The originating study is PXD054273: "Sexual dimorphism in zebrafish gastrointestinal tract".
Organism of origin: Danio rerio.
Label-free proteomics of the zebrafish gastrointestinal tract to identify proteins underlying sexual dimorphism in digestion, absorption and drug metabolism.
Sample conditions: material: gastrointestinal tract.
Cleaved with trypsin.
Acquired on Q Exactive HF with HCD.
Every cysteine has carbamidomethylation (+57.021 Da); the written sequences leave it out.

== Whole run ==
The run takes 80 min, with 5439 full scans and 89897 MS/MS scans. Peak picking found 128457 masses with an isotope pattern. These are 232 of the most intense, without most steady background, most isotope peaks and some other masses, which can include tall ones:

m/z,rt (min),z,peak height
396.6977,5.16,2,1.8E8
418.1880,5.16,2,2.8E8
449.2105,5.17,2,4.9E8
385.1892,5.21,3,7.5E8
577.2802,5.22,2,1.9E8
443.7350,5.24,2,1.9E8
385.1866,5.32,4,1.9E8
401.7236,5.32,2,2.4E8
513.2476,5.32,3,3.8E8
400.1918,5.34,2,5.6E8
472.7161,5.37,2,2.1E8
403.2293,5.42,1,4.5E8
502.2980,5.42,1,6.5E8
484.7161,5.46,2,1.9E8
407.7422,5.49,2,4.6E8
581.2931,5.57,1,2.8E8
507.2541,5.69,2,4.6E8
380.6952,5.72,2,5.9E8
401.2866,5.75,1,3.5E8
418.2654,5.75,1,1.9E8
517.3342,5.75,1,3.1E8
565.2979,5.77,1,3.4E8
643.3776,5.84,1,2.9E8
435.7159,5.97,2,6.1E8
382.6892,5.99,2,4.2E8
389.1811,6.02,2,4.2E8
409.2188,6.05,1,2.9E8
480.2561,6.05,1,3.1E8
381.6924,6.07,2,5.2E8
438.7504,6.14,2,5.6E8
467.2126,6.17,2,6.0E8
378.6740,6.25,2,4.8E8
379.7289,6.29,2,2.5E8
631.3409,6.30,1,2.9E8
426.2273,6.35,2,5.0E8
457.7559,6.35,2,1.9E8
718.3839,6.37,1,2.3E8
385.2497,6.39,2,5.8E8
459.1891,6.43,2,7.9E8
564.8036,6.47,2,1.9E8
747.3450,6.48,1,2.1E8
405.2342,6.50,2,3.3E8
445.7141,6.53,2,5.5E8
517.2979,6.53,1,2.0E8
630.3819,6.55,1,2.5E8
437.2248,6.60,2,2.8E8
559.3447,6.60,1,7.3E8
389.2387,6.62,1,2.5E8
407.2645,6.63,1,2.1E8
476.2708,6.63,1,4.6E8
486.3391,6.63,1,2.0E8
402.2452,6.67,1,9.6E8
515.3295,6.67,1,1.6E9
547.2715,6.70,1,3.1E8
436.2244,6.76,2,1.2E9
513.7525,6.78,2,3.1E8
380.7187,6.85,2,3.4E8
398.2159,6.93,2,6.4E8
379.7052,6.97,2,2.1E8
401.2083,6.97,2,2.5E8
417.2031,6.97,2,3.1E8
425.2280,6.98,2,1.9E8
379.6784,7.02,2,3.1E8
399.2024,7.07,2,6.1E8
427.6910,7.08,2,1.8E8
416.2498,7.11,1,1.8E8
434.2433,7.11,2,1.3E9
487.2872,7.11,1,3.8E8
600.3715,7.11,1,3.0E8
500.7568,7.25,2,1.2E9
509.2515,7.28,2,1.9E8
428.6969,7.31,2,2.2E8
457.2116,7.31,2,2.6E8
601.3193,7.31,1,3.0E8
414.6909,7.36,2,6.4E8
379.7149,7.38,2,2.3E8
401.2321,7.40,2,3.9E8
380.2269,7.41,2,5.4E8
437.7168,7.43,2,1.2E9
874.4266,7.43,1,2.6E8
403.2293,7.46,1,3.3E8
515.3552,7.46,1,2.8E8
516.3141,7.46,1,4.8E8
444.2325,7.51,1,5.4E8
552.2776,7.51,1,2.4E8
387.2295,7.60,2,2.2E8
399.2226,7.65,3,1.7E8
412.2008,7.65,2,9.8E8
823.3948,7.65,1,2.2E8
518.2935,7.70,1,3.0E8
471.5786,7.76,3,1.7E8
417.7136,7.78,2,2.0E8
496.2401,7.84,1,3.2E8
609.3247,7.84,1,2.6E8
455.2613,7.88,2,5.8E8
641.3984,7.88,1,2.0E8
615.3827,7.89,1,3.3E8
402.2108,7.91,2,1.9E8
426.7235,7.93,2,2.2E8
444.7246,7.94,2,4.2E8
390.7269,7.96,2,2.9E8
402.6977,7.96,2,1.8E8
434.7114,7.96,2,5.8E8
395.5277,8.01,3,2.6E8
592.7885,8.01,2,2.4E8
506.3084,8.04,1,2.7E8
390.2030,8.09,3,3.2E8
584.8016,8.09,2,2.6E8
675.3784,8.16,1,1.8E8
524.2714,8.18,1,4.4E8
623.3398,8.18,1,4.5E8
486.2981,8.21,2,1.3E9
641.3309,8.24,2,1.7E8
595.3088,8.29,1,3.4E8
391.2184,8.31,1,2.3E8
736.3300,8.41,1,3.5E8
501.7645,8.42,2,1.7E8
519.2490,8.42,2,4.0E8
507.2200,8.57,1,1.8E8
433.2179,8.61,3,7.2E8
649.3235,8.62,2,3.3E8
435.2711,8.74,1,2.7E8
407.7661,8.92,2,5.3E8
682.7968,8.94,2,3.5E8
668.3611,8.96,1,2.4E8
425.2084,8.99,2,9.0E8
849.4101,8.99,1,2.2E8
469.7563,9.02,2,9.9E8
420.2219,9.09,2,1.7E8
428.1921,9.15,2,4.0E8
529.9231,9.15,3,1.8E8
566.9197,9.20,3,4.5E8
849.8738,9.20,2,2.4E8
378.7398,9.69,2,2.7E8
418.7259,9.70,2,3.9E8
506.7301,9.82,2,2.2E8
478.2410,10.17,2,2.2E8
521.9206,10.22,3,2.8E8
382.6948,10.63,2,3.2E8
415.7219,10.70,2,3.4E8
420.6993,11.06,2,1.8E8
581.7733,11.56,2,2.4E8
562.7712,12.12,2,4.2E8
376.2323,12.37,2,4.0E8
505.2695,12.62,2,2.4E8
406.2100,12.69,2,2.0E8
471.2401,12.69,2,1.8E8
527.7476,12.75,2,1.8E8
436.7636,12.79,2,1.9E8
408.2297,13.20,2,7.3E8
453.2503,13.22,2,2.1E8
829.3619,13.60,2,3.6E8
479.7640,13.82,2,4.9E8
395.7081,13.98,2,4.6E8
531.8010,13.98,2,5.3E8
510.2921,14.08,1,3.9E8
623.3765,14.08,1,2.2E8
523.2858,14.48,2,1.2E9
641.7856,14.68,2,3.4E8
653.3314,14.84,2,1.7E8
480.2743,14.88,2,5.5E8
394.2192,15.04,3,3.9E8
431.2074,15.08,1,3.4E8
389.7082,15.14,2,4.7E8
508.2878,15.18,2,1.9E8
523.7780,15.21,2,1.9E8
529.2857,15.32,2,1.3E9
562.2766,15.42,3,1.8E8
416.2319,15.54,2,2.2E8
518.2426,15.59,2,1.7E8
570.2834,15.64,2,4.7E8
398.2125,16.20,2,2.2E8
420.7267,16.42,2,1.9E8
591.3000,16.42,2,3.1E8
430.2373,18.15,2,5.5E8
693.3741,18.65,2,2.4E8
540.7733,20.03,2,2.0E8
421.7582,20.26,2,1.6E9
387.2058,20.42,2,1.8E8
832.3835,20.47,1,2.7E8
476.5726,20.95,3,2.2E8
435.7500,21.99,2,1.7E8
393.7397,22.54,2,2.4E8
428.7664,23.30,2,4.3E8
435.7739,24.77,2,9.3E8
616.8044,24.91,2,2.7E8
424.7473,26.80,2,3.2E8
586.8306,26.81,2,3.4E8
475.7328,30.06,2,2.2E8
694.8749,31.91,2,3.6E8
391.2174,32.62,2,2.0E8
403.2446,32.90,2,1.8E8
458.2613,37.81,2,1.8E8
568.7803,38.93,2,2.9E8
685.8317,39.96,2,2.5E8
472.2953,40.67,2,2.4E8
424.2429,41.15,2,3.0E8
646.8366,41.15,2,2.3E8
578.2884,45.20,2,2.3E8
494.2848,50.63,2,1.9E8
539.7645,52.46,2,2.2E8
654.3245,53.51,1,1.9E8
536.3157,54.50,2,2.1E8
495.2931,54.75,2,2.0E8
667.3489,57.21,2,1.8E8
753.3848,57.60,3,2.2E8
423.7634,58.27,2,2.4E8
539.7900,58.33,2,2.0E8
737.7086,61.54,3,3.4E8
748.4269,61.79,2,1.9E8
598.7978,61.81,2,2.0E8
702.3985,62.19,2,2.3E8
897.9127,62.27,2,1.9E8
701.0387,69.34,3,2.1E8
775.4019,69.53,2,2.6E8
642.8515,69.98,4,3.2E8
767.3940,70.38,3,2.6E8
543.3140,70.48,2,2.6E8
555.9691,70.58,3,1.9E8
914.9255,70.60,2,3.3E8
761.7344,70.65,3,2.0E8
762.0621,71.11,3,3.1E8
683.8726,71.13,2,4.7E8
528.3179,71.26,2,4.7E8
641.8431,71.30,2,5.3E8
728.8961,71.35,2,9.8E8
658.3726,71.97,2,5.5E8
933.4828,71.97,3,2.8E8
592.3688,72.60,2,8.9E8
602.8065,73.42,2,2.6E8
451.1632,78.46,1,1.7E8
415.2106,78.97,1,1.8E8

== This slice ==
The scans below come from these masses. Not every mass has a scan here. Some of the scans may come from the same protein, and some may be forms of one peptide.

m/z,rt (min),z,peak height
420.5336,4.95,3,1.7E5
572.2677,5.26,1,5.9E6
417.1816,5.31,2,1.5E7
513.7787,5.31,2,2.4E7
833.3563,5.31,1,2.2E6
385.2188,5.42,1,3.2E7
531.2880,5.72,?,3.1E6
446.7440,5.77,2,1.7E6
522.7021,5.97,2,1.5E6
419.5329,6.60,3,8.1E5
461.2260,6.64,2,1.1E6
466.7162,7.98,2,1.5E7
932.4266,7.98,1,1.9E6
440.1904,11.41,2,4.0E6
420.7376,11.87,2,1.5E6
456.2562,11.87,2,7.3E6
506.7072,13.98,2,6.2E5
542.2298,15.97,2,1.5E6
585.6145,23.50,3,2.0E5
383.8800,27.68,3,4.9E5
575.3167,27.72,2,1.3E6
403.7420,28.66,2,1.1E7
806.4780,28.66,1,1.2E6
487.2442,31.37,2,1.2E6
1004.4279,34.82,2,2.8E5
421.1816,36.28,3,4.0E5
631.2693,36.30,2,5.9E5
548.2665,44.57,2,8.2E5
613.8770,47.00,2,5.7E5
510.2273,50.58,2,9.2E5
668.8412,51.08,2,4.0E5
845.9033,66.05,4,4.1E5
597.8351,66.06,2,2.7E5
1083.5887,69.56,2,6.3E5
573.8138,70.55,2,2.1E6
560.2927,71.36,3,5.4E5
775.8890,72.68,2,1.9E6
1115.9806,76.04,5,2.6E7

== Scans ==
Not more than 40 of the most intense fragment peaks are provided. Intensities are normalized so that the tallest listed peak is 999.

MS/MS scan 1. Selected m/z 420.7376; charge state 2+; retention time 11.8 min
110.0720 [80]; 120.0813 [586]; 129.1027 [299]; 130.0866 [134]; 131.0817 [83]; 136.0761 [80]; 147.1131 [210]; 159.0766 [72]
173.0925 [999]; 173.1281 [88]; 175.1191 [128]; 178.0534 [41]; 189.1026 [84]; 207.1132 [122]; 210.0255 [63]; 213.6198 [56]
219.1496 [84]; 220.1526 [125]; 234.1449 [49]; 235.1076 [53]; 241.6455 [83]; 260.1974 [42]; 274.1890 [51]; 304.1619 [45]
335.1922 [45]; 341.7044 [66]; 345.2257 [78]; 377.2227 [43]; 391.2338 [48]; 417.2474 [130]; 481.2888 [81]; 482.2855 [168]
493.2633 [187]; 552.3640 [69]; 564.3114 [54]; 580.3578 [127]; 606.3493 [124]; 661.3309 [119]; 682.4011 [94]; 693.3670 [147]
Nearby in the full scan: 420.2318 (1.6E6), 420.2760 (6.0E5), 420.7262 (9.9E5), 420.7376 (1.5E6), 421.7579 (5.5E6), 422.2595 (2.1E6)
Fragment matches: 175.12 = y1 +R, 345.23 = y3 +LG, 482.29 = y4 +H, 241.65 = y4²⁺, 682.40 = y6 +SL, 341.70 = y6²⁺, 377.22 = y7²⁺ +A, 159.08 = b2 +SA, 131.08 = a2, 110.07 = imm(H)
What it could be:
* SASLHLGR - very strong, 98%
Protein: Fetuin B (fetub, E7FE90)

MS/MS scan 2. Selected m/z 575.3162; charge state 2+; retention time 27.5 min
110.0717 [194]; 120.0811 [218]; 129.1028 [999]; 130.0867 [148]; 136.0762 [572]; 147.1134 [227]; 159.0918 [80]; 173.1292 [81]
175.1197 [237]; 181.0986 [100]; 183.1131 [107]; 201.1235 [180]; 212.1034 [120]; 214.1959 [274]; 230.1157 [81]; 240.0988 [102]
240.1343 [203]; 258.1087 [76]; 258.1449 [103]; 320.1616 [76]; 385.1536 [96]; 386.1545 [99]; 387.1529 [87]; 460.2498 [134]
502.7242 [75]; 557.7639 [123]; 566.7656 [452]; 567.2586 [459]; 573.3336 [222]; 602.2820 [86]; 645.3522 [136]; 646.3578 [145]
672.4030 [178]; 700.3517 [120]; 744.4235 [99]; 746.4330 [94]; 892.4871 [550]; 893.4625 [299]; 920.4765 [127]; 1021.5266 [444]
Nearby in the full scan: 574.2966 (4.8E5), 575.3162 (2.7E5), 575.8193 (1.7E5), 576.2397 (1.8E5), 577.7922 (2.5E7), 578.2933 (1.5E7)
Fragment matches: 175.12 = y1 +R, 460.25 = y4 +GLD, 573.33 = y5 +L, 672.40 = y6 +V, 892.49 = y8 +GY, 1021.53 = y9 +E, 258.14 = b2 +KE, 240.13 = b2-H2O, 320.16 = internal GYV, 136.08 = imm(Y)
What it could be:
* KEGYVLGLDR - very strong, 99%
Protein: Fetuin B (fetub, E7FE90)

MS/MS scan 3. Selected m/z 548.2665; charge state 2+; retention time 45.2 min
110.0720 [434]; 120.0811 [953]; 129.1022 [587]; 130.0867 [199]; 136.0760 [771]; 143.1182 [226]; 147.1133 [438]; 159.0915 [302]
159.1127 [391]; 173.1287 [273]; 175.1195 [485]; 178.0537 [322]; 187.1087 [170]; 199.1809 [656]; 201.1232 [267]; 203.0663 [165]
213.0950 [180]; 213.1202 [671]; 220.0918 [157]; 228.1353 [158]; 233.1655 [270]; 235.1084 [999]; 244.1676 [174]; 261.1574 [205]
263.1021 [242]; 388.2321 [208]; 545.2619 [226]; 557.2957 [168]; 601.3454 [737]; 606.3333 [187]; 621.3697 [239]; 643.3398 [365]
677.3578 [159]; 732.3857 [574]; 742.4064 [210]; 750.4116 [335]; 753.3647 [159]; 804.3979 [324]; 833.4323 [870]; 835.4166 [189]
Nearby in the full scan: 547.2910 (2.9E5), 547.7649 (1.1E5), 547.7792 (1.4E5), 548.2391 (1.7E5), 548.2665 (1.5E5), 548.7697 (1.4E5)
Fragment matches: 175.12 = y1 +R, 388.23 = y3 +NV, 601.35 = y5 +NV, 732.39 = y6 +M, 833.43 = y7 +T, 263.10 = b2 +DF, 235.11 = a2, 120.08 = imm(F)
What it could be:
* DFTMNVNVR - very strong, 99%
Protein: Dehydrogenase/reductase SDR family member 6 (bdh2, Q561X9)

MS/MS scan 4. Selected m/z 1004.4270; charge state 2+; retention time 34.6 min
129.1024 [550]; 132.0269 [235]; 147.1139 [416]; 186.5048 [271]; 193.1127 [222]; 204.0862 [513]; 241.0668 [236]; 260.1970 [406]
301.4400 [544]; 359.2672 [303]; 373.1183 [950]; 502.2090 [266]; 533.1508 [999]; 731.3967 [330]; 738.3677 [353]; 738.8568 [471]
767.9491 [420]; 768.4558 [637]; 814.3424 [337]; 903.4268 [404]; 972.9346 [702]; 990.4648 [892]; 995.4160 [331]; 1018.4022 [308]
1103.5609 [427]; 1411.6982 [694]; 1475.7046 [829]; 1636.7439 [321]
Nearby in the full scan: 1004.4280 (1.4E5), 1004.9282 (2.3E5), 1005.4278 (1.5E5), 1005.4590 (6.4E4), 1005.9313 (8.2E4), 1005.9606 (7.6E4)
Fragment matches: 147.11 = y1 +K, 260.20 = y2 +L, 359.27 = y3 +V, 731.40 = y6 +NEE, 990.46 = y9 +SGD, 1103.56 = y10 +L, 1475.70 = y13 +PM(ox)Q, 738.37 = y13²⁺, 373.12 = b3 +CPD, 533.15 = b4 +C, 129.10 = y1-H2O, 995.42 = precursor-H2O²⁺
What it could be:
* CPDCPM(ox)QLSGDNEEVLK - very strong, 99%
Protein: Fetuin B (fetub, E7FE90)

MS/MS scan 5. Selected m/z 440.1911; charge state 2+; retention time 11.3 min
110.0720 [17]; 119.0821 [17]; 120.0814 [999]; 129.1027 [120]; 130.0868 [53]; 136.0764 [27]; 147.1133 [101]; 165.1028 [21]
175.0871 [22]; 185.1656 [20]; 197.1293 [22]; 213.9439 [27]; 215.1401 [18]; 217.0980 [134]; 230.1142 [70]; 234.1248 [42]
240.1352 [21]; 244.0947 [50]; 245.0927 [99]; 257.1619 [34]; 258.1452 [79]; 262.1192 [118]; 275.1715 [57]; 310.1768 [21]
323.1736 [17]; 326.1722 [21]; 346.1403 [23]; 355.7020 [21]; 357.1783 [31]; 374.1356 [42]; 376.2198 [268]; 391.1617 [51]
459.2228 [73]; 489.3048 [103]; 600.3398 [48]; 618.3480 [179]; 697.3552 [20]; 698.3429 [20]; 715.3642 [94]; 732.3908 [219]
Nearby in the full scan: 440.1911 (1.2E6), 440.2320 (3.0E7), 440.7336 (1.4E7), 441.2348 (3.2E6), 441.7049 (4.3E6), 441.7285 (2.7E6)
Fragment matches: no assignments
What it could be: unknown

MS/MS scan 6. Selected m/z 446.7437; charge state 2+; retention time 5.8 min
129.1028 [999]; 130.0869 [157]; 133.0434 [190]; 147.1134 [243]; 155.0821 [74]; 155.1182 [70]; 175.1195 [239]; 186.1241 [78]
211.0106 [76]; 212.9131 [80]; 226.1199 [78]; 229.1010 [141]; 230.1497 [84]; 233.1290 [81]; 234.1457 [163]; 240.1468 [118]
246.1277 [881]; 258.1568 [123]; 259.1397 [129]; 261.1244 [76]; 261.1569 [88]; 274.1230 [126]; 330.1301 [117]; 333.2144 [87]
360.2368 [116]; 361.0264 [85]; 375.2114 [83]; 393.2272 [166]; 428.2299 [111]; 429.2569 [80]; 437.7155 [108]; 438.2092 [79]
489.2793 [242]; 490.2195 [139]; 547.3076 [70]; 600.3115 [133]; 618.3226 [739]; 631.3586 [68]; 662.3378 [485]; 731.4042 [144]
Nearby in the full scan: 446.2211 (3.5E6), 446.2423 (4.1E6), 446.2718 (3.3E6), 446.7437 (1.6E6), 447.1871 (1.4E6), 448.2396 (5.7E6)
Fragment matches: 147.11 = y1 +K, 234.15 = y2 +S, 333.21 = y3 +V, 547.31 = y5 +VD, 662.34 = y6 +D, 230.15 = b2 +TK, 129.10 = y1-H2O, 130.09 = y1-NH3
What it could be:
* TKDVDVSK with an M+1 precursor - very strong, 99%
Protein: Fetuin B (fetub, E7FE90)

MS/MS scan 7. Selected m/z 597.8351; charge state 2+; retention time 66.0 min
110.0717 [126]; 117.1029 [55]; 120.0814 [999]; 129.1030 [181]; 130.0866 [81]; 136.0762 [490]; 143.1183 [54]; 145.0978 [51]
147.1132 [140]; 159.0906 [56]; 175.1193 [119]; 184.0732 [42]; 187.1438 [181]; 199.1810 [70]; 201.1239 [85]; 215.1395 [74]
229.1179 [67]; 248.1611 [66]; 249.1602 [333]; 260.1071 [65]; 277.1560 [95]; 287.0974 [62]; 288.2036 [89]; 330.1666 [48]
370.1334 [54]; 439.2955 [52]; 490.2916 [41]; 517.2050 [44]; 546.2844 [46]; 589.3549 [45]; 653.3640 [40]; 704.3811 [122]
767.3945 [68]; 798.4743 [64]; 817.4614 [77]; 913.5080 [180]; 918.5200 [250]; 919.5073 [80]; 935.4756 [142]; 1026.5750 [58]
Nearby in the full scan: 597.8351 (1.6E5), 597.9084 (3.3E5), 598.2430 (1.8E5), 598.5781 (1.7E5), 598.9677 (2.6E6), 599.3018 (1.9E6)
Fragment matches: 147.11 = y1 +K, 248.16 = y2 +T, 490.29 = y4 +LE, 589.35 = y5 +V, 704.38 = y6 +D, 817.46 = y7 +L, 918.52 = y8 +T, 277.16 = b2 +YL, 129.10 = y1-H2O, 130.09 = y1-NH3, 249.16 = a2, 330.17 = internal TLD, 136.08 = imm(Y)
What it could be:
* YLTLDVLETK - very strong, 99%
Protein: Fetuin B (fetub, E7FE90)

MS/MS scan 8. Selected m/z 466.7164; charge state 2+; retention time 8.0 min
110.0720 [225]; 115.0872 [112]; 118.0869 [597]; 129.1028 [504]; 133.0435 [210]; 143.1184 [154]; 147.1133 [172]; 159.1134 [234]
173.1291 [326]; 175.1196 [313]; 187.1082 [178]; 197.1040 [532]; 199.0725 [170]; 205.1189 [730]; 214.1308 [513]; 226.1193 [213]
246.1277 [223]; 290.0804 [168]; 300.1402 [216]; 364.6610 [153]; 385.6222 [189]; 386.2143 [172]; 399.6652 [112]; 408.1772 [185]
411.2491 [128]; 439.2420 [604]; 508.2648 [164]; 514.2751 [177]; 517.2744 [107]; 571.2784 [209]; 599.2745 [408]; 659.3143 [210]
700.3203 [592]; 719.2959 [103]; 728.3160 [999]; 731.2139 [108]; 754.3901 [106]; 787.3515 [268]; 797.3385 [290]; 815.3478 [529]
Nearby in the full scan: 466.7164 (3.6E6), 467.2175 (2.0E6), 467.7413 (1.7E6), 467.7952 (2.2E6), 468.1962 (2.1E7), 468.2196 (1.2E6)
Fragment matches: 118.09 = y1 +V, 205.12 = y2 +S, 214.13 = b2 +GR, 439.24 = b4 +PQ, 599.27 = b5 +C, 300.14 = b5²⁺, 728.32 = b6 +E, 364.66 = b6²⁺, 815.35 = b7 +S, 408.18 = b7²⁺, 187.11 = y2-H2O, 197.10 = b2-NH3, 797.34 = b7-H2O, 399.67 = b7-NH3²⁺, 411.25 = a4, 571.28 = a5, 700.32 = a6, 787.35 = a7, 226.12 = internal PQ, 290.08 = internal CE, 133.04 = imm(C(cam))
What it could be:
* GRPQCESV - very strong, 99%
Protein: CD74 molecule, major histocompatibility complex, class II invariant chain a (cd74a, Q9PUT2)

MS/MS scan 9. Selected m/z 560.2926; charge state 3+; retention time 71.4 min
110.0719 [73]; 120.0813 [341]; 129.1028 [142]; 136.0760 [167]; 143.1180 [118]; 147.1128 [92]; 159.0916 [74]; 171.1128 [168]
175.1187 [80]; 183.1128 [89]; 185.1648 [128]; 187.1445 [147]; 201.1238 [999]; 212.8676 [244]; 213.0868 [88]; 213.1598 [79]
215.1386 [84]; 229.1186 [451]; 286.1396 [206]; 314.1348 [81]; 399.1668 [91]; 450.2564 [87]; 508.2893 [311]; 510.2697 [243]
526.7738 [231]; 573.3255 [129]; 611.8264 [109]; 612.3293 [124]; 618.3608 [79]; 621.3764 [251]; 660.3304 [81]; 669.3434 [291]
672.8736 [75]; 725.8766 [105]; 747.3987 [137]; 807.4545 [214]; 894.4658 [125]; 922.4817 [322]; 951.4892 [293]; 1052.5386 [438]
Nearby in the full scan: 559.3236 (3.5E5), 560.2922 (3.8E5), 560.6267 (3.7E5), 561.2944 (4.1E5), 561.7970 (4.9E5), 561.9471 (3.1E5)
Fragment matches: 147.11 = y1 +K, 618.36 = y5, 747.40 = y6 +E, 894.47 = y7 +F, 951.49 = y8 +G, 1052.54 = y9 +T, 526.77 = y9²⁺, 611.83 = y11²⁺ +GI, 669.34 = y12²⁺ +D, 725.88 = y13²⁺ +I, 229.12 = b2 +DL, 129.10 = y1-H2O, 660.33 = y12-H2O²⁺, 201.12 = a2, 143.12 = internal GI-CO, 171.11 = internal GI, 187.14 = internal IT-CO, 215.14 = internal IT, 286.14 = internal IDG, 120.08 = imm(F), 612.33 = y11²⁺ iso1
What it could be:
* DLIDGITGFEESVRK - very strong, 99%
Protein: Eukaryotic translation initiation factor 3 subunit K (eif3k, Q567V6)

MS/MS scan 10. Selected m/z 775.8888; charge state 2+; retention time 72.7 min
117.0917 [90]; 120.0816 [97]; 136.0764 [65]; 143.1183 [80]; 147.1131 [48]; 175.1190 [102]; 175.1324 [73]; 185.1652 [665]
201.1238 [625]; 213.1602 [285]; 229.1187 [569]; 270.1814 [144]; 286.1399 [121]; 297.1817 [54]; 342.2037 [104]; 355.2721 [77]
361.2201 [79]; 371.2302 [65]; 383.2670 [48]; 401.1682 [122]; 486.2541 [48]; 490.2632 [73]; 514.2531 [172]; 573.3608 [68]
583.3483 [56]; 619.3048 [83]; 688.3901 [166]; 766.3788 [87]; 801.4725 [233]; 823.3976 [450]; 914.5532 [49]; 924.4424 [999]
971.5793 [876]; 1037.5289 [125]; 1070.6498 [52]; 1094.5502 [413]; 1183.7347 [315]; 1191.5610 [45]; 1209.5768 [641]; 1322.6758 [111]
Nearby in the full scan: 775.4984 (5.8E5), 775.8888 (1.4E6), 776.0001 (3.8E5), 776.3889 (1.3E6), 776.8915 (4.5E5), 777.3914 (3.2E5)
Compared with scan 9, this peptide measures about 128.09 Da lighter. Shared peaks include that scan's b2. Moved by the same mass: scan 9's y5 to 490.26 (y4 here), y6 to 619.30 (y5 here), y7 to 766.38 (y6 here), y8 to 823.40 (y7 here), y9 to 924.44 (y8 here).
Fragment matches: 175.12 = y1 +R, 361.22 = y3 +SV, 490.26 = y4 +E, 619.30 = y5 +E, 766.38 = y6 +F, 823.40 = y7 +G, 924.44 = y8 +T, 1037.53 = y9 +I, 1094.55 = y10 +G, 1209.58 = y11 +D, 229.12 = b2 +DL, 342.20 = b3 +I, 514.25 = b5 +DG, 1191.56 = y11-H2O, 201.12 = a2, 486.25 = a5, 286.14 = internal IDG, 120.08 = imm(F)
What it could be:
* DLIDGITGFEESVR - very strong, 99%
Protein: Eukaryotic translation initiation factor 3 subunit K (eif3k, Q567V6)

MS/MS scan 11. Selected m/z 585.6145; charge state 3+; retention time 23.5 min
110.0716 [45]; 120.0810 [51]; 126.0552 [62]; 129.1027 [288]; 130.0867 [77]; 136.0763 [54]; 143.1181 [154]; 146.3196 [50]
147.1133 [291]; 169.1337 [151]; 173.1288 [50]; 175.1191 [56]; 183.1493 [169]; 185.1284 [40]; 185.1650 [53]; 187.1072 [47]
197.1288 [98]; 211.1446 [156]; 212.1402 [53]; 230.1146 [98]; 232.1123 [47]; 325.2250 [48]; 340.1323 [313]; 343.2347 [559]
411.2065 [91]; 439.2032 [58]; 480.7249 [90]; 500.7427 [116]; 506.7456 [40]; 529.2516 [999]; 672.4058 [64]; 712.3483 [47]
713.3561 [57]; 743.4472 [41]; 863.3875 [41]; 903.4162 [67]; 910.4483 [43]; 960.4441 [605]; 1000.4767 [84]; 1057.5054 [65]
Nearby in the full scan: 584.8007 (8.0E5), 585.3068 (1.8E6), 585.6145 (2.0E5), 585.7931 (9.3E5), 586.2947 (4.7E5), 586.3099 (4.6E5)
Fragment matches: no assignments
What it could be: not identified

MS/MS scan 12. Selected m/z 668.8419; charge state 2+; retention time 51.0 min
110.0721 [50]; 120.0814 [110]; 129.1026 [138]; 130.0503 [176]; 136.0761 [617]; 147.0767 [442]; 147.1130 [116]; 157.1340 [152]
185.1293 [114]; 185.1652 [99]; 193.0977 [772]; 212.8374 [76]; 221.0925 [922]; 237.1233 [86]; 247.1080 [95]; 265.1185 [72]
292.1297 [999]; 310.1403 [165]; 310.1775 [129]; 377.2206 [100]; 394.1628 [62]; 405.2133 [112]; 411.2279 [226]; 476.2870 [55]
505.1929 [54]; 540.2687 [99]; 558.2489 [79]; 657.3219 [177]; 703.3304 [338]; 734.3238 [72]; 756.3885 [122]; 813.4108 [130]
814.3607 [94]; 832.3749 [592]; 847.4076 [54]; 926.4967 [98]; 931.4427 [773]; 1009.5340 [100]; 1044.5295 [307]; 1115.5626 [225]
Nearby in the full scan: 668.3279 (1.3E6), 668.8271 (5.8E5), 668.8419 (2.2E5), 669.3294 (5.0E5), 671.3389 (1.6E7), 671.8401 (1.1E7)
Fragment matches: 147.08 = y1 +Q, 310.14 = y2 +Y, 558.25 = b4, 657.32 = b5 +V, 756.39 = b6 +V, 813.41 = b7 +G, 926.50 = b8 +I, 130.05 = y1-NH3, 292.13 = y2-H2O, 394.16 = y3-NH3, 1009.53 = b9-H2O, 110.07 = imm(H), 120.08 = imm(F), 136.08 = imm(Y)
What it could be:
* FICHVVGITYQ - very strong, 99%
Protein: Eukaryotic translation initiation factor 3 subunit K (eif3k, Q567V6)

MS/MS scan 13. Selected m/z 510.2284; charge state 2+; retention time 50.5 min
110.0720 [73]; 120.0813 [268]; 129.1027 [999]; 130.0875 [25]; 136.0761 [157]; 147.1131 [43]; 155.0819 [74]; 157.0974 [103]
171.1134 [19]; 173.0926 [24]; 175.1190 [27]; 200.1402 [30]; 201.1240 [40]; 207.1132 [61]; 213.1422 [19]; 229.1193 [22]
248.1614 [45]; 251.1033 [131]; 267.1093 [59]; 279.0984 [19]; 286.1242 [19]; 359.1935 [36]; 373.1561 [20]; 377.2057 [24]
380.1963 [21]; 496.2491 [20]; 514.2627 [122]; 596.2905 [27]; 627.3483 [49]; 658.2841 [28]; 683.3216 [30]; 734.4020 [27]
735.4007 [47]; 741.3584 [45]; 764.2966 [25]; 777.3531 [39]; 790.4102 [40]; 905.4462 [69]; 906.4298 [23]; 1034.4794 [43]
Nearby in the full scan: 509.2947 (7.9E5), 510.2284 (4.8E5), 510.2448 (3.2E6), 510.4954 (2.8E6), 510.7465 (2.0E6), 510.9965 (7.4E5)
Fragment matches: 147.11 = y1 +K, 741.36 = y6, 279.10 = b2 +DY, 129.10 = y1-H2O, 130.09 = y1-NH3, 251.10 = a2, 120.08 = imm(F), 136.08 = imm(Y)
What it could be:
* DYFDQFGK - strong, 90%
Protein: Heterogeneous nuclear ribonucleoprotein A1 (hnrnpa1b, Q803K3)

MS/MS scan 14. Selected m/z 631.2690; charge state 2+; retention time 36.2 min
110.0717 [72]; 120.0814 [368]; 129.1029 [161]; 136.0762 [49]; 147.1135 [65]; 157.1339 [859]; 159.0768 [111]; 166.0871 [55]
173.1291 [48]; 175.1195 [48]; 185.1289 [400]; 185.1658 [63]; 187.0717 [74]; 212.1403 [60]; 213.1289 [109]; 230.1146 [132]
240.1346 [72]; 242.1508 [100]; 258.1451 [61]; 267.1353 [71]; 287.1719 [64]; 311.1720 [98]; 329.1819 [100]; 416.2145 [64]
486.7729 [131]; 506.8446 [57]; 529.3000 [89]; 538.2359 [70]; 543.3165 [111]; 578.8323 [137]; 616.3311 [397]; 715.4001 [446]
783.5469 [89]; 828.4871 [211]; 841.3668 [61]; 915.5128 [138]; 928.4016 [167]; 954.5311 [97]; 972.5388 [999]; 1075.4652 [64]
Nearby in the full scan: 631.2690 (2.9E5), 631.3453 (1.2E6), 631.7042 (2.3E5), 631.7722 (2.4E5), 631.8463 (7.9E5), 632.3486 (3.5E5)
Fragment matches: 147.11 = y1 +K, 841.37 = y6, 928.40 = y7 +S, 1075.47 = y8 +F, 538.24 = y8²⁺, 187.07 = b2 +DA, 129.10 = y1-H2O, 159.08 = a2, 110.07 = imm(H), 120.08 = imm(F), 136.08 = imm(Y)
What it could be:
* DAFSCFHYSK - strong, 90%
Protein: Mitochondrial intermembrane space import and assembly protein 40 (chchd4, Q6DEI8)

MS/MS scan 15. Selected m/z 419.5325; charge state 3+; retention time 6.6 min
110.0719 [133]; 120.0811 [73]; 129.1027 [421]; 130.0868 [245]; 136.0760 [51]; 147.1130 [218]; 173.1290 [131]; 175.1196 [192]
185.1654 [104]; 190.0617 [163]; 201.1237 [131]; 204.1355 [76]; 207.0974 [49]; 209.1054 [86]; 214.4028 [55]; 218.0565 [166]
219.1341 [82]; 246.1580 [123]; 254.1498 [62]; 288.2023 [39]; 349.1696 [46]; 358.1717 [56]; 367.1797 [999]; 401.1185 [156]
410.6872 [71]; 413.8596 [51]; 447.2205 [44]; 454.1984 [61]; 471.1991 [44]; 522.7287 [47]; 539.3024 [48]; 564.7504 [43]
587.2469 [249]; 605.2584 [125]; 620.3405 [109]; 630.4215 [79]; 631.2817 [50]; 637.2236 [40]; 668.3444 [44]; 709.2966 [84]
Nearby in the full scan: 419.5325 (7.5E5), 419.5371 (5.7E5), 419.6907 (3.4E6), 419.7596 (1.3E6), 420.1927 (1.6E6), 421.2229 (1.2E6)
Fragment matches: 175.12 = y1 +R, 288.20 = y2 +L, 539.30 = y4 +NH, 668.34 = y5 +E, 564.75 = y9²⁺, 413.86 = precursor-NH3³⁺, 110.07 = imm(H)
What it could be:
* KDDTEENHLR - strong, 85%
Protein: Heterogeneous nuclear ribonucleoprotein A1 (hnrnpa1b, Q803K3)

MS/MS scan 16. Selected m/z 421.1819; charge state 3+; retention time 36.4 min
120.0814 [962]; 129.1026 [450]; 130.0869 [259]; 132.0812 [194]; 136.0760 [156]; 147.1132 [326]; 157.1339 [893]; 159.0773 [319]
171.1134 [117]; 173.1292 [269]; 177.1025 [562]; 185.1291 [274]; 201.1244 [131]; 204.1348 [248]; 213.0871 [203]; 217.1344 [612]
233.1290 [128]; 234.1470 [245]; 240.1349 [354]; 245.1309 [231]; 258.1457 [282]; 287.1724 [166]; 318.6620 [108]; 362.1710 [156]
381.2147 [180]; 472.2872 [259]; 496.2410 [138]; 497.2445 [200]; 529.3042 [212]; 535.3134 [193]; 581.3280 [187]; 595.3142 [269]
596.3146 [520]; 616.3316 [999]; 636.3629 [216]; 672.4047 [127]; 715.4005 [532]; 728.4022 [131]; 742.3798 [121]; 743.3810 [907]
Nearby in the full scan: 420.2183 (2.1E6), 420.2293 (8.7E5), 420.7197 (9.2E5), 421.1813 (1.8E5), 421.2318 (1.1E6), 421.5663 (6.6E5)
Fragment matches: 147.11 = y1 +K, 234.15 = y2 +S, 129.10 = y1-H2O, 130.09 = y1-NH3, 159.08 = a2, 120.08 = imm(F), 136.08 = imm(Y)
What it could be:
* DAFSCFHYSK - weak, 60%
Protein: Mitochondrial intermembrane space import and assembly protein 40 (chchd4, Q6DEI8), if the peptide is right

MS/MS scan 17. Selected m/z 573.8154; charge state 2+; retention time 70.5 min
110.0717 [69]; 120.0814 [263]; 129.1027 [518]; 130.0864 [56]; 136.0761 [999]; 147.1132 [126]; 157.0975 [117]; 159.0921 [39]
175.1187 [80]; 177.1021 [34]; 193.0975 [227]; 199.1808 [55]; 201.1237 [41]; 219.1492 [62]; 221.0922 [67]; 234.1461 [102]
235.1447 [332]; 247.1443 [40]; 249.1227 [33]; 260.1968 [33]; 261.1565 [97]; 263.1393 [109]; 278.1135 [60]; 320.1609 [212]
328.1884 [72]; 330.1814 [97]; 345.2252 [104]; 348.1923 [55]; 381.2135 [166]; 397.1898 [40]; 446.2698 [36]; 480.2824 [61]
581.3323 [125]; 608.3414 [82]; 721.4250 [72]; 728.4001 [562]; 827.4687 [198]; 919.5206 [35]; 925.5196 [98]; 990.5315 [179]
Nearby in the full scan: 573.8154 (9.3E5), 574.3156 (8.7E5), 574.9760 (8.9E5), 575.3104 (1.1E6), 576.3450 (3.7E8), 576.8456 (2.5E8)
Fragment matches: 147.11 = y1 +K, 234.15 = y2 +S, 381.21 = y3 +F, 480.28 = y4 +V, 581.33 = y5 +T, 728.40 = y6 +F, 827.47 = y7 +V, 990.53 = y8 +Y, 157.10 = b2 +GV, 320.16 = b3 +Y, 130.09 = y1-NH3, 129.10 = a2, 201.12 = internal TV, 219.15 = internal VF-CO, 235.14 = internal VY-CO, 247.14 = internal VF, 249.12 = internal FT, 263.14 = internal VY, 330.18 = internal VFT-H2O, 348.19 = internal VFT, 120.08 = imm(F), 136.08 = imm(Y)
What it could be:
* GVYVFTVFSK - very strong, 99%
Protein: Complement C1q-like protein 3 (LOC103910098, A0A8M3B7U7)

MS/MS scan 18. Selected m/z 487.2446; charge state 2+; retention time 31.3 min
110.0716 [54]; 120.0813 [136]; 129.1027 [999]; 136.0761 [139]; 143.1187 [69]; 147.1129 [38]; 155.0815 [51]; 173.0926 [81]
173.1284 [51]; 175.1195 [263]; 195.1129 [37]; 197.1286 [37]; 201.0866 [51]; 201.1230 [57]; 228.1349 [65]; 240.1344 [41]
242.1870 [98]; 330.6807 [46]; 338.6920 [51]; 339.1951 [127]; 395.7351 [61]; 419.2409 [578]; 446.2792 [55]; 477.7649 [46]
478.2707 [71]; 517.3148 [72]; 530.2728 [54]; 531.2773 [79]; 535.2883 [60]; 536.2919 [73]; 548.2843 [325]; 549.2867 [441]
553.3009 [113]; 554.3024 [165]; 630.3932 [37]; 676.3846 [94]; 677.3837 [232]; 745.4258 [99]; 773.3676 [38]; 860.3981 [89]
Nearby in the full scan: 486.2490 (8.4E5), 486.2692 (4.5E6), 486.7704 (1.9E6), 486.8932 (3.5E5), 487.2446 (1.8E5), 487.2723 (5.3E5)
Fragment matches: 147.11 = y1 +K, 773.37 = y6, 860.40 = y7 +S, 201.12 = b2 +LS, 129.10 = y1-H2O, 173.13 = a2, 120.08 = imm(F), 136.08 = imm(Y)
What it could be:
* LSNAFYMK - strong, 90%
Protein: Fetuin B (fetub, E7FE90)

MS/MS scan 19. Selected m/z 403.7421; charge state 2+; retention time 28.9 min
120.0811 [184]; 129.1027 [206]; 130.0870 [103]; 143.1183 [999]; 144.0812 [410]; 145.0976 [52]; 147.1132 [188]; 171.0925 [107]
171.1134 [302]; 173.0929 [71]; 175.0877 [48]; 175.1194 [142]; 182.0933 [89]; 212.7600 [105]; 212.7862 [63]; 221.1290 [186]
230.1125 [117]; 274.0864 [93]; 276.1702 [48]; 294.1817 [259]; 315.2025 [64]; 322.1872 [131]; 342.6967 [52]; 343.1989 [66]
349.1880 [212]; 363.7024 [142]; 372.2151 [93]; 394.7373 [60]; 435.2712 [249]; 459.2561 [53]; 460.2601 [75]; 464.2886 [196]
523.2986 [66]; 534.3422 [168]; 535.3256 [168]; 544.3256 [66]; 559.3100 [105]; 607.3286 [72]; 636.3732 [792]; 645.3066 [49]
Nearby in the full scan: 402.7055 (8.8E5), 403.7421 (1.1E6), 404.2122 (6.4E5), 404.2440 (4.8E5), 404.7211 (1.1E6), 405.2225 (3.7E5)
Fragment matches: 147.11 = y1 +K, 294.18 = y2 +F, 464.29 = y4 +GL, 535.33 = y5 +A, 636.37 = y6 +T, 171.11 = b2 +AV, 343.20 = b4 +TA, 129.10 = y1-H2O, 130.09 = y1-NH3, 276.17 = y2-H2O, 143.12 = a2, 315.20 = a4, 394.74 = precursor-H2O²⁺, 145.10 = internal TA-CO, 173.09 = internal TA, 230.11 = internal TAG, 120.08 = imm(F)
What it could be:
* AVTAGLFK - very strong, 99%
Protein: Complement C1q-like protein 3 (LOC103910098, A0A8M3B7U7)

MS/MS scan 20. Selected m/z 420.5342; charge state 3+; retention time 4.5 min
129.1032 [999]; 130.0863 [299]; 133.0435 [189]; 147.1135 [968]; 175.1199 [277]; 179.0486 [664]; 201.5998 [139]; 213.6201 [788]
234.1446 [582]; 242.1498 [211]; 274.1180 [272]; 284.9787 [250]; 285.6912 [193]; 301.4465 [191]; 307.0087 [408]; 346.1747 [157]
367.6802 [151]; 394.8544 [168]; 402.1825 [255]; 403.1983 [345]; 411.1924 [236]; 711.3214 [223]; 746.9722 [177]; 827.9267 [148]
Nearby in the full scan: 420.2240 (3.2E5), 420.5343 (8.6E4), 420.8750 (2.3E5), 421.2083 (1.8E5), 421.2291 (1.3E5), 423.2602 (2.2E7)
Fragment matches: no assignments
What it could be: unknown

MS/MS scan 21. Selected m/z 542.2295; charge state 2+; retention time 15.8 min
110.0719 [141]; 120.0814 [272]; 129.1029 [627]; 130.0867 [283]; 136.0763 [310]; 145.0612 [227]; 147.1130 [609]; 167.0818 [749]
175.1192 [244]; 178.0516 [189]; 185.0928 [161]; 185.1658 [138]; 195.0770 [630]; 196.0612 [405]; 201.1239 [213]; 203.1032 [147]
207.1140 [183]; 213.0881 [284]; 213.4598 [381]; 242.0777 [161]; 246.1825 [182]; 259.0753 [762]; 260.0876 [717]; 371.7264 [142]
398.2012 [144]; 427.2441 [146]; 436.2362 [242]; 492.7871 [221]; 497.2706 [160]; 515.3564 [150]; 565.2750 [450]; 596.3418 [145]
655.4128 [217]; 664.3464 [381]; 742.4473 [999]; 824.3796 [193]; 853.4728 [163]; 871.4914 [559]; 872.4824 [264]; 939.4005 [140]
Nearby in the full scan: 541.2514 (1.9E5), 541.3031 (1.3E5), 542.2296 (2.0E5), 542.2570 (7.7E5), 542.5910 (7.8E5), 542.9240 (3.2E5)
Fragment matches: 175.12 = y1 +R, 436.24 = y3 +NF, 565.28 = y4 +E, 664.35 = y5 +V, 824.38 = y6 +C, 939.40 = y7 +D, 145.06 = b2 +GS, 260.09 = b3 +D, 242.08 = b3-H2O, 120.08 = imm(F)
What it could be:
* GSDCVENFR - very strong, 99%
Protein: Mitochondrial intermembrane space import and assembly protein 40 (chchd4, Q6DEI8)

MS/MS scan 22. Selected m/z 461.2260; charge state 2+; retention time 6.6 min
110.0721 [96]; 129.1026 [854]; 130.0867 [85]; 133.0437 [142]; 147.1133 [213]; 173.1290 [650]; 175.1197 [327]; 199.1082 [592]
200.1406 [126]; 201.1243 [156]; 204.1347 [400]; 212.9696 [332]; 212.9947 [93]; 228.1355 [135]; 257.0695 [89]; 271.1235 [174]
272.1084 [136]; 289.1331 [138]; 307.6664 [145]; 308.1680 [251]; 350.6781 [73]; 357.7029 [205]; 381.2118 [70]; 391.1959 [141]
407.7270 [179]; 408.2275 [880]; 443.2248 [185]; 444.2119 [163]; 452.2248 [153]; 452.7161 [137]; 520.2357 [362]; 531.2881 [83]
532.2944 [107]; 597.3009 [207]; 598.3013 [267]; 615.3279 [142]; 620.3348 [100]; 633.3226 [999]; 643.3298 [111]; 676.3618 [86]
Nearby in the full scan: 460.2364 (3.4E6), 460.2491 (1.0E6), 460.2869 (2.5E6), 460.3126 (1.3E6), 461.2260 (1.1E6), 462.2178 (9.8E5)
Fragment matches: 175.12 = y1 +R, 391.20 = y3 +SE, 520.24 = y4 +E, 633.32 = y5 +L, 381.21 = y6²⁺ +K, 289.13 = b2 +CK, 271.12 = b2-H2O, 272.11 = b2-NH3, 133.04 = a1, 452.22 = precursor-H2O²⁺, 452.72 = precursor-NH3²⁺
What it could be:
* CKLESER - very strong, 99%
Protein: CD74 molecule, major histocompatibility complex, class II invariant chain a (cd74a, Q9PUT2)

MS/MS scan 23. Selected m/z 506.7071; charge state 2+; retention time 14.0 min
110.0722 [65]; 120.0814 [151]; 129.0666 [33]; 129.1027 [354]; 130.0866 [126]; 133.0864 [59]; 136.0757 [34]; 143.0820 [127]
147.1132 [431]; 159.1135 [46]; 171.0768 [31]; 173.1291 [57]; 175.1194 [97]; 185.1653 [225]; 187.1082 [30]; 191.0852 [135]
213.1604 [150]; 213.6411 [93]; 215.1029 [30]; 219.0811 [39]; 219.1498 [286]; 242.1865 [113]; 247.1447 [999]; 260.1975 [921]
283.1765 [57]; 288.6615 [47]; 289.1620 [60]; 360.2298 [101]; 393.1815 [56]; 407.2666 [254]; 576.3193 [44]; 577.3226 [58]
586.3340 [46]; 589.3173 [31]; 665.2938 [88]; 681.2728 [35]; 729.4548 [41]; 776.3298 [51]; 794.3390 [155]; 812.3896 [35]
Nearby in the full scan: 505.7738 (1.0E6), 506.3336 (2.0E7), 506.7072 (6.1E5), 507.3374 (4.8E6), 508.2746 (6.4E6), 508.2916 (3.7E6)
Fragment matches: 175.12 = y1 +R, 665.29 = y5, 794.34 = y6 +E, 219.08 = b2 +SM, 776.33 = y6-H2O, 191.09 = a2
What it could be:
* SMETEMER - strong, 90%
Protein: Complement C1q-like protein 3 (LOC103910098, A0A8M3B7U7)

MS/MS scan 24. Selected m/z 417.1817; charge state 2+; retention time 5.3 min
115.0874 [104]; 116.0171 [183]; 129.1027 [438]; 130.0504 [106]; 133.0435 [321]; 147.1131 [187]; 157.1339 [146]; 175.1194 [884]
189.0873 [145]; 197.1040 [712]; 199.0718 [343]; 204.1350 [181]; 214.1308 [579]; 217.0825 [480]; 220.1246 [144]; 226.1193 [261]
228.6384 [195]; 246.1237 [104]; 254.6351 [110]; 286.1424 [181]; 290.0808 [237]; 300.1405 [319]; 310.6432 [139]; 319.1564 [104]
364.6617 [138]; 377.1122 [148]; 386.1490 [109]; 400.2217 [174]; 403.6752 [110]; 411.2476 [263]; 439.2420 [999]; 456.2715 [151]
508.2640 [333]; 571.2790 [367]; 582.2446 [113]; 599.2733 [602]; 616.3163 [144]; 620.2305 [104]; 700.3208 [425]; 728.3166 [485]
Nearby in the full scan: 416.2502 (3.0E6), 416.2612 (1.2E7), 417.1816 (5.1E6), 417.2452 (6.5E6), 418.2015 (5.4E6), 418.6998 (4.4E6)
Relative to scan 8, the neutral mass is about 99.07 Da lighter. The peaks in common include scan 8's b2, b4, b5, b5²⁺, b6 and b6²⁺.
Fragment matches: 620.23 = y5, 214.13 = b2 +GR, 439.24 = b4 +PQ, 220.12 = b4²⁺, 599.27 = b5 +C, 300.14 = b5²⁺, 728.32 = b6 +E, 364.66 = b6²⁺, 217.08 = y2-H2O, 377.11 = y3-H2O, 197.10 = b2-NH3, 582.24 = b5-NH3, 411.25 = a4, 571.28 = a5, 700.32 = a6, 226.12 = internal PQ, 290.08 = internal CE, 386.15 = internal PQC, 133.04 = imm(C(cam))
What it could be:
* GRPQCES - strong, 90%
Protein: CD74 molecule, major histocompatibility complex, class II invariant chain a (cd74a, Q9PUT2)

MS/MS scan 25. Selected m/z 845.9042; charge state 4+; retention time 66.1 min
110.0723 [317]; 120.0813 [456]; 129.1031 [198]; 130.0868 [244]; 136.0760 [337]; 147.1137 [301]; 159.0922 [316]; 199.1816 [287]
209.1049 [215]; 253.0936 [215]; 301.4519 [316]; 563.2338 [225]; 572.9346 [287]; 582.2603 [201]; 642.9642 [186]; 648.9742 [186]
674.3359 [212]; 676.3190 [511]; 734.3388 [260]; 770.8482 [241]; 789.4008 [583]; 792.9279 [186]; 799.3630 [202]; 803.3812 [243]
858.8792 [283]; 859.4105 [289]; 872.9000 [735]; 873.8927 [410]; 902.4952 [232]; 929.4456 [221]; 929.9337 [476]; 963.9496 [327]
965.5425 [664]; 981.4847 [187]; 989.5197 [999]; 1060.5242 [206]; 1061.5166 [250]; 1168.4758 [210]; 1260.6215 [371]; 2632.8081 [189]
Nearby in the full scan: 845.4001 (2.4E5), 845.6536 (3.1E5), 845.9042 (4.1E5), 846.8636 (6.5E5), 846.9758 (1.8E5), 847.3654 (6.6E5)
Fragment matches: 147.11 = y1 +K, 563.23 = y5, 676.32 = y6 +L, 789.40 = y7 +L, 902.50 = y8 +L, 989.52 = y9 +S, 1260.62 = y12 +N(deam)GV, 674.34 = y13²⁺ +S, 770.85 = b14²⁺, 799.36 = b15²⁺ +G, 872.90 = b16²⁺ +F, 582.26 = b16³⁺, 929.45 = b17²⁺ +I, 648.97 = b18³⁺ +S, 129.10 = y1-H2O, 130.09 = y1-NH3, 963.95 = b18-H2O²⁺, 110.07 = imm(H), 120.08 = imm(F)
What it could be:
* NDQHIVSTHGHQADGFISSSN(deam)GVSLLLDEGDK with an M+2 precursor - strong, 90%
Protein: Complement C1q-like protein 3 (LOC103910098, A0A8M3B7U7)

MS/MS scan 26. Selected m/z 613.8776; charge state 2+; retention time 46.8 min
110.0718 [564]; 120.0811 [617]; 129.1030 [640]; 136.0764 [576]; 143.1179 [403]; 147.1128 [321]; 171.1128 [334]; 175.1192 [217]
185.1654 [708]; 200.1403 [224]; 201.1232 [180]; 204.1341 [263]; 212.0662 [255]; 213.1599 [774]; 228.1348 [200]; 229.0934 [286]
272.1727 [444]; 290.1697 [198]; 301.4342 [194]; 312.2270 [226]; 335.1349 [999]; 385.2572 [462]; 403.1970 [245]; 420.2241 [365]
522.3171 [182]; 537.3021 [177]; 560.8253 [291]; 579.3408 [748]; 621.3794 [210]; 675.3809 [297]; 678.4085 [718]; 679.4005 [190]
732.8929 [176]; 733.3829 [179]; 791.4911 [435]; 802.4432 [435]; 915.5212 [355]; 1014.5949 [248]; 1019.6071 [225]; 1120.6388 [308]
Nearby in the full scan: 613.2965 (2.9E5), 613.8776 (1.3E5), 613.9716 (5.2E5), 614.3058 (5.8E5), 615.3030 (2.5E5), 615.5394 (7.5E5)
Fragment matches: 147.11 = y1 +K, 204.13 = y2 +G, 802.44 = y9, 915.52 = y10 +L, 1014.59 = y11 +V, 213.16 = b2 +VI, 312.23 = b3 +V, 129.10 = y1-H2O, 185.17 = a2, 228.13 = internal GIG
What it could be:
* VIVLSAAAQGIGK - strong, 90%
Protein: Dehydrogenase/reductase SDR family member 6 (bdh2, Q561X9)

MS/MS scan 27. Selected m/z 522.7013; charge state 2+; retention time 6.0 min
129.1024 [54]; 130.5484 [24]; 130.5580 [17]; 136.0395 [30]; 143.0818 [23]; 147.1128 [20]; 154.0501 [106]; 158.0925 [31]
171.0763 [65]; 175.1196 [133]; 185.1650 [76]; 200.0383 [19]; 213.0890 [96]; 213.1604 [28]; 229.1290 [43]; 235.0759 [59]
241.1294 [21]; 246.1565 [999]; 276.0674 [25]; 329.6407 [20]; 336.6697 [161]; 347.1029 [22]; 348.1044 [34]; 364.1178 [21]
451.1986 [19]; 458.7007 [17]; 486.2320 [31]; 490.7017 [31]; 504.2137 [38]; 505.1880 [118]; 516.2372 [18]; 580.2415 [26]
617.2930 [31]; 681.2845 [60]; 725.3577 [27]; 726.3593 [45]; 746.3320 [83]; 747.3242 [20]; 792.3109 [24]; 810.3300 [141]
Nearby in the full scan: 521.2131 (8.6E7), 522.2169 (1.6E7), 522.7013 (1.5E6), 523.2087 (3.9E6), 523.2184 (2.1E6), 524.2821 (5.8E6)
Fragment matches: 175.12 = y1 +R, 451.20 = y3 +M(ox)E, 580.24 = y4 +E, 681.28 = y5 +T, 810.33 = y6 +E, 235.08 = b2 +SM(ox), 364.12 = b3 +E, 158.09 = y1-NH3, 617.29 = y5-CH4SO, 746.33 = y6-CH4SO, 171.08 = b2-CH4SO, 490.70 = precursor-CH4SO²⁺
What it could be:
* SM(ox)ETEM(ox)ER - very strong, 99%
Protein: Complement C1q-like protein 3 (LOC103910098, A0A8M3B7U7)

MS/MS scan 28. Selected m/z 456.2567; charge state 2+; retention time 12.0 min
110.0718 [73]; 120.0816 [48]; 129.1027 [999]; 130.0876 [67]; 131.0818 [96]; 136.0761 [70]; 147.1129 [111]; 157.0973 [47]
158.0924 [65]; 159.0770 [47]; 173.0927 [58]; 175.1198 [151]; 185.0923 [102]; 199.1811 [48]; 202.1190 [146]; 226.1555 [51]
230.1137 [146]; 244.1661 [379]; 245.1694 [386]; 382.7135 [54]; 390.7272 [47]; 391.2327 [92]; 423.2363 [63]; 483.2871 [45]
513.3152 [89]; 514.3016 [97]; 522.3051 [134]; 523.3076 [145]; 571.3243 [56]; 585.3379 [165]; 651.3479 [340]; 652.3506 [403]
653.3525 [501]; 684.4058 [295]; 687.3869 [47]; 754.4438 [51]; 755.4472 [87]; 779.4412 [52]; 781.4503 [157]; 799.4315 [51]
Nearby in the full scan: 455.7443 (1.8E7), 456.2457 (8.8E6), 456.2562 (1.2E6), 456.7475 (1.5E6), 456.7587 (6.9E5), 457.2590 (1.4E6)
Fragment matches: 175.12 = y1 +R, 159.08 = b2 +AS, 230.11 = b3 +A, 158.09 = y1-NH3, 131.08 = a2, 202.12 = a3, 110.07 = imm(H)
What it could be:
* ASASLHLGR - weak, 45%
* VGLSYFPK with an M+1 precursor - very weak, 20%
More than one peptide fits the precursor and some of the fragments.
Protein: Fetuin B (fetub, E7FE90), if the peptide is right
Likely co-fragmented peptide: MKEVFTR [z=2] - 423.24 = y3, 522.31 = y4, 651.35 = y5, 779.44 = y6

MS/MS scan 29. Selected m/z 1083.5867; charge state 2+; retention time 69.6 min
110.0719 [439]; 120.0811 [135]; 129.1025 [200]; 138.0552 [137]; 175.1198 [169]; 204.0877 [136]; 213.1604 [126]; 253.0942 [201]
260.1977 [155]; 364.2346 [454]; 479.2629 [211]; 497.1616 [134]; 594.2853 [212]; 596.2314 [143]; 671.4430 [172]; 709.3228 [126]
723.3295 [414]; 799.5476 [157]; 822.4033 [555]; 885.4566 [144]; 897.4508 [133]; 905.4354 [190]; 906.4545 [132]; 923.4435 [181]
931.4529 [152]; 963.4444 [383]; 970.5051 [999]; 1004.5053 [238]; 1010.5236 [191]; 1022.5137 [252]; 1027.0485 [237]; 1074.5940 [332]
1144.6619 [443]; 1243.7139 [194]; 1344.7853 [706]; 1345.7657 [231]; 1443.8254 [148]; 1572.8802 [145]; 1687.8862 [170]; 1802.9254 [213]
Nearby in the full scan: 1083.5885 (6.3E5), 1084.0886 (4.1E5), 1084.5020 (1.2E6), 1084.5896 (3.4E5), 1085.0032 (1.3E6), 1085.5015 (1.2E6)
Fragment matches: no assignments
What it could be: unassigned

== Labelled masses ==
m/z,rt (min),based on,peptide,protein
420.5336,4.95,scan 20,unknown,-
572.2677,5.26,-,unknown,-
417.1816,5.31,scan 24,GRPQCES,cd74a
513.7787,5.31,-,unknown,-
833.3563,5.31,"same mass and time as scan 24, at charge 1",GRPQCES,cd74a
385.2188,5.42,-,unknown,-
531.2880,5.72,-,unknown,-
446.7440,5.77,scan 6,TKDVDVSK with an M+1 precursor,fetub
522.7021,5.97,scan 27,SM(ox)ETEM(ox)ER,Complement C1q-like protein 3 (A0A8M3B7U7)
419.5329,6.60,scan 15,KDDTEENHLR,hnrnpa1b
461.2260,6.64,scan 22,CKLESER,cd74a
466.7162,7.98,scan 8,GRPQCESV,cd74a
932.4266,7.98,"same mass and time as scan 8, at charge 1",GRPQCESV,cd74a
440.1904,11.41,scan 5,unknown,-
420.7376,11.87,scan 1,SASLHLGR,fetub
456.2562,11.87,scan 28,ASASLHLGR (only a guess),"fetub, if the peptide is right"
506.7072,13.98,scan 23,SMETEMER,Complement C1q-like protein 3 (A0A8M3B7U7)
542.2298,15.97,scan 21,GSDCVENFR,chchd4
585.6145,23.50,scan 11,unknown,-
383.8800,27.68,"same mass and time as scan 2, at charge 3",KEGYVLGLDR,fetub
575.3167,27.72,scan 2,KEGYVLGLDR,fetub
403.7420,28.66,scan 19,AVTAGLFK,Complement C1q-like protein 3 (A0A8M3B7U7)
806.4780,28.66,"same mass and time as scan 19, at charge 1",AVTAGLFK,Complement C1q-like protein 3 (A0A8M3B7U7)
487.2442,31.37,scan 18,LSNAFYMK,fetub
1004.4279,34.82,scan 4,CPDCPM(ox)QLSGDNEEVLK,fetub
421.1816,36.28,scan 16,DAFSCFHYSK (uncertain),"chchd4, if the peptide is right"
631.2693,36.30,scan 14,DAFSCFHYSK,chchd4
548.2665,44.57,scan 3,DFTMNVNVR,bdh2
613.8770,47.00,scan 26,VIVLSAAAQGIGK,bdh2
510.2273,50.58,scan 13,DYFDQFGK,hnrnpa1b
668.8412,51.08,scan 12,FICHVVGITYQ,eif3k
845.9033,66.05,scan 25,NDQHIVSTHGHQADGFISSSN(deam)GVSLLLDEGDK with an M+2 precursor,Complement C1q-like protein 3 (A0A8M3B7U7)
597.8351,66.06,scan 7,YLTLDVLETK,fetub
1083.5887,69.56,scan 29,unknown,-
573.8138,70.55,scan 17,GVYVFTVFSK,Complement C1q-like protein 3 (A0A8M3B7U7)
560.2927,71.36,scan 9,DLIDGITGFEESVRK,eif3k
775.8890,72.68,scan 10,DLIDGITGFEESVR,eif3k
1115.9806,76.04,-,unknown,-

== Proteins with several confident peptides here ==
- Scans 1, 2, 4, 6, 7 and 18: 6 peptides of Fetuin B (fetub, E7FE90). These scans cover residues 51-68, 77-86, 146-162, 190-197 and 214-221 of its 499 residues. Scan 28 may belong here too.
- Scans 3 and 26: 2 peptides of Dehydrogenase/reductase SDR family member 6 (bdh2, Q561X9). These scans cover residues 8-20 and 99-107 of its 245 residues.
- Scans 8, 22 and 24: 3 peptides of CD74 molecule, major histocompatibility complex, class II invariant chain a (cd74a, Q9PUT2). These scans cover residues 178-184 and 230-237 of its 237 residues.
- Scans 9, 10 and 12: 3 peptides of Eukaryotic translation initiation factor 3 subunit K (eif3k, Q567V6). These scans cover residues 127-152 of its 219 residues.
- Scans 13 and 15: 2 peptides of Heterogeneous nuclear ribonucleoprotein A1 (hnrnpa1b, Q803K3). These scans cover residues 132-149 of its 422 residues.
- Scans 14 and 21: 2 peptides of Mitochondrial intermembrane space import and assembly protein 40 (chchd4, Q6DEI8). These scans cover residues 70-79 and 84-92 of its 146 residues. Scan 16 may belong here too.
- Scans 17, 19, 23, 25 and 27: 4 peptides of Complement C1q-like protein 3 (LOC103910098, A0A8M3B7U7). These scans cover residues 43-50, 111-120 and 128-167 of its 197 residues.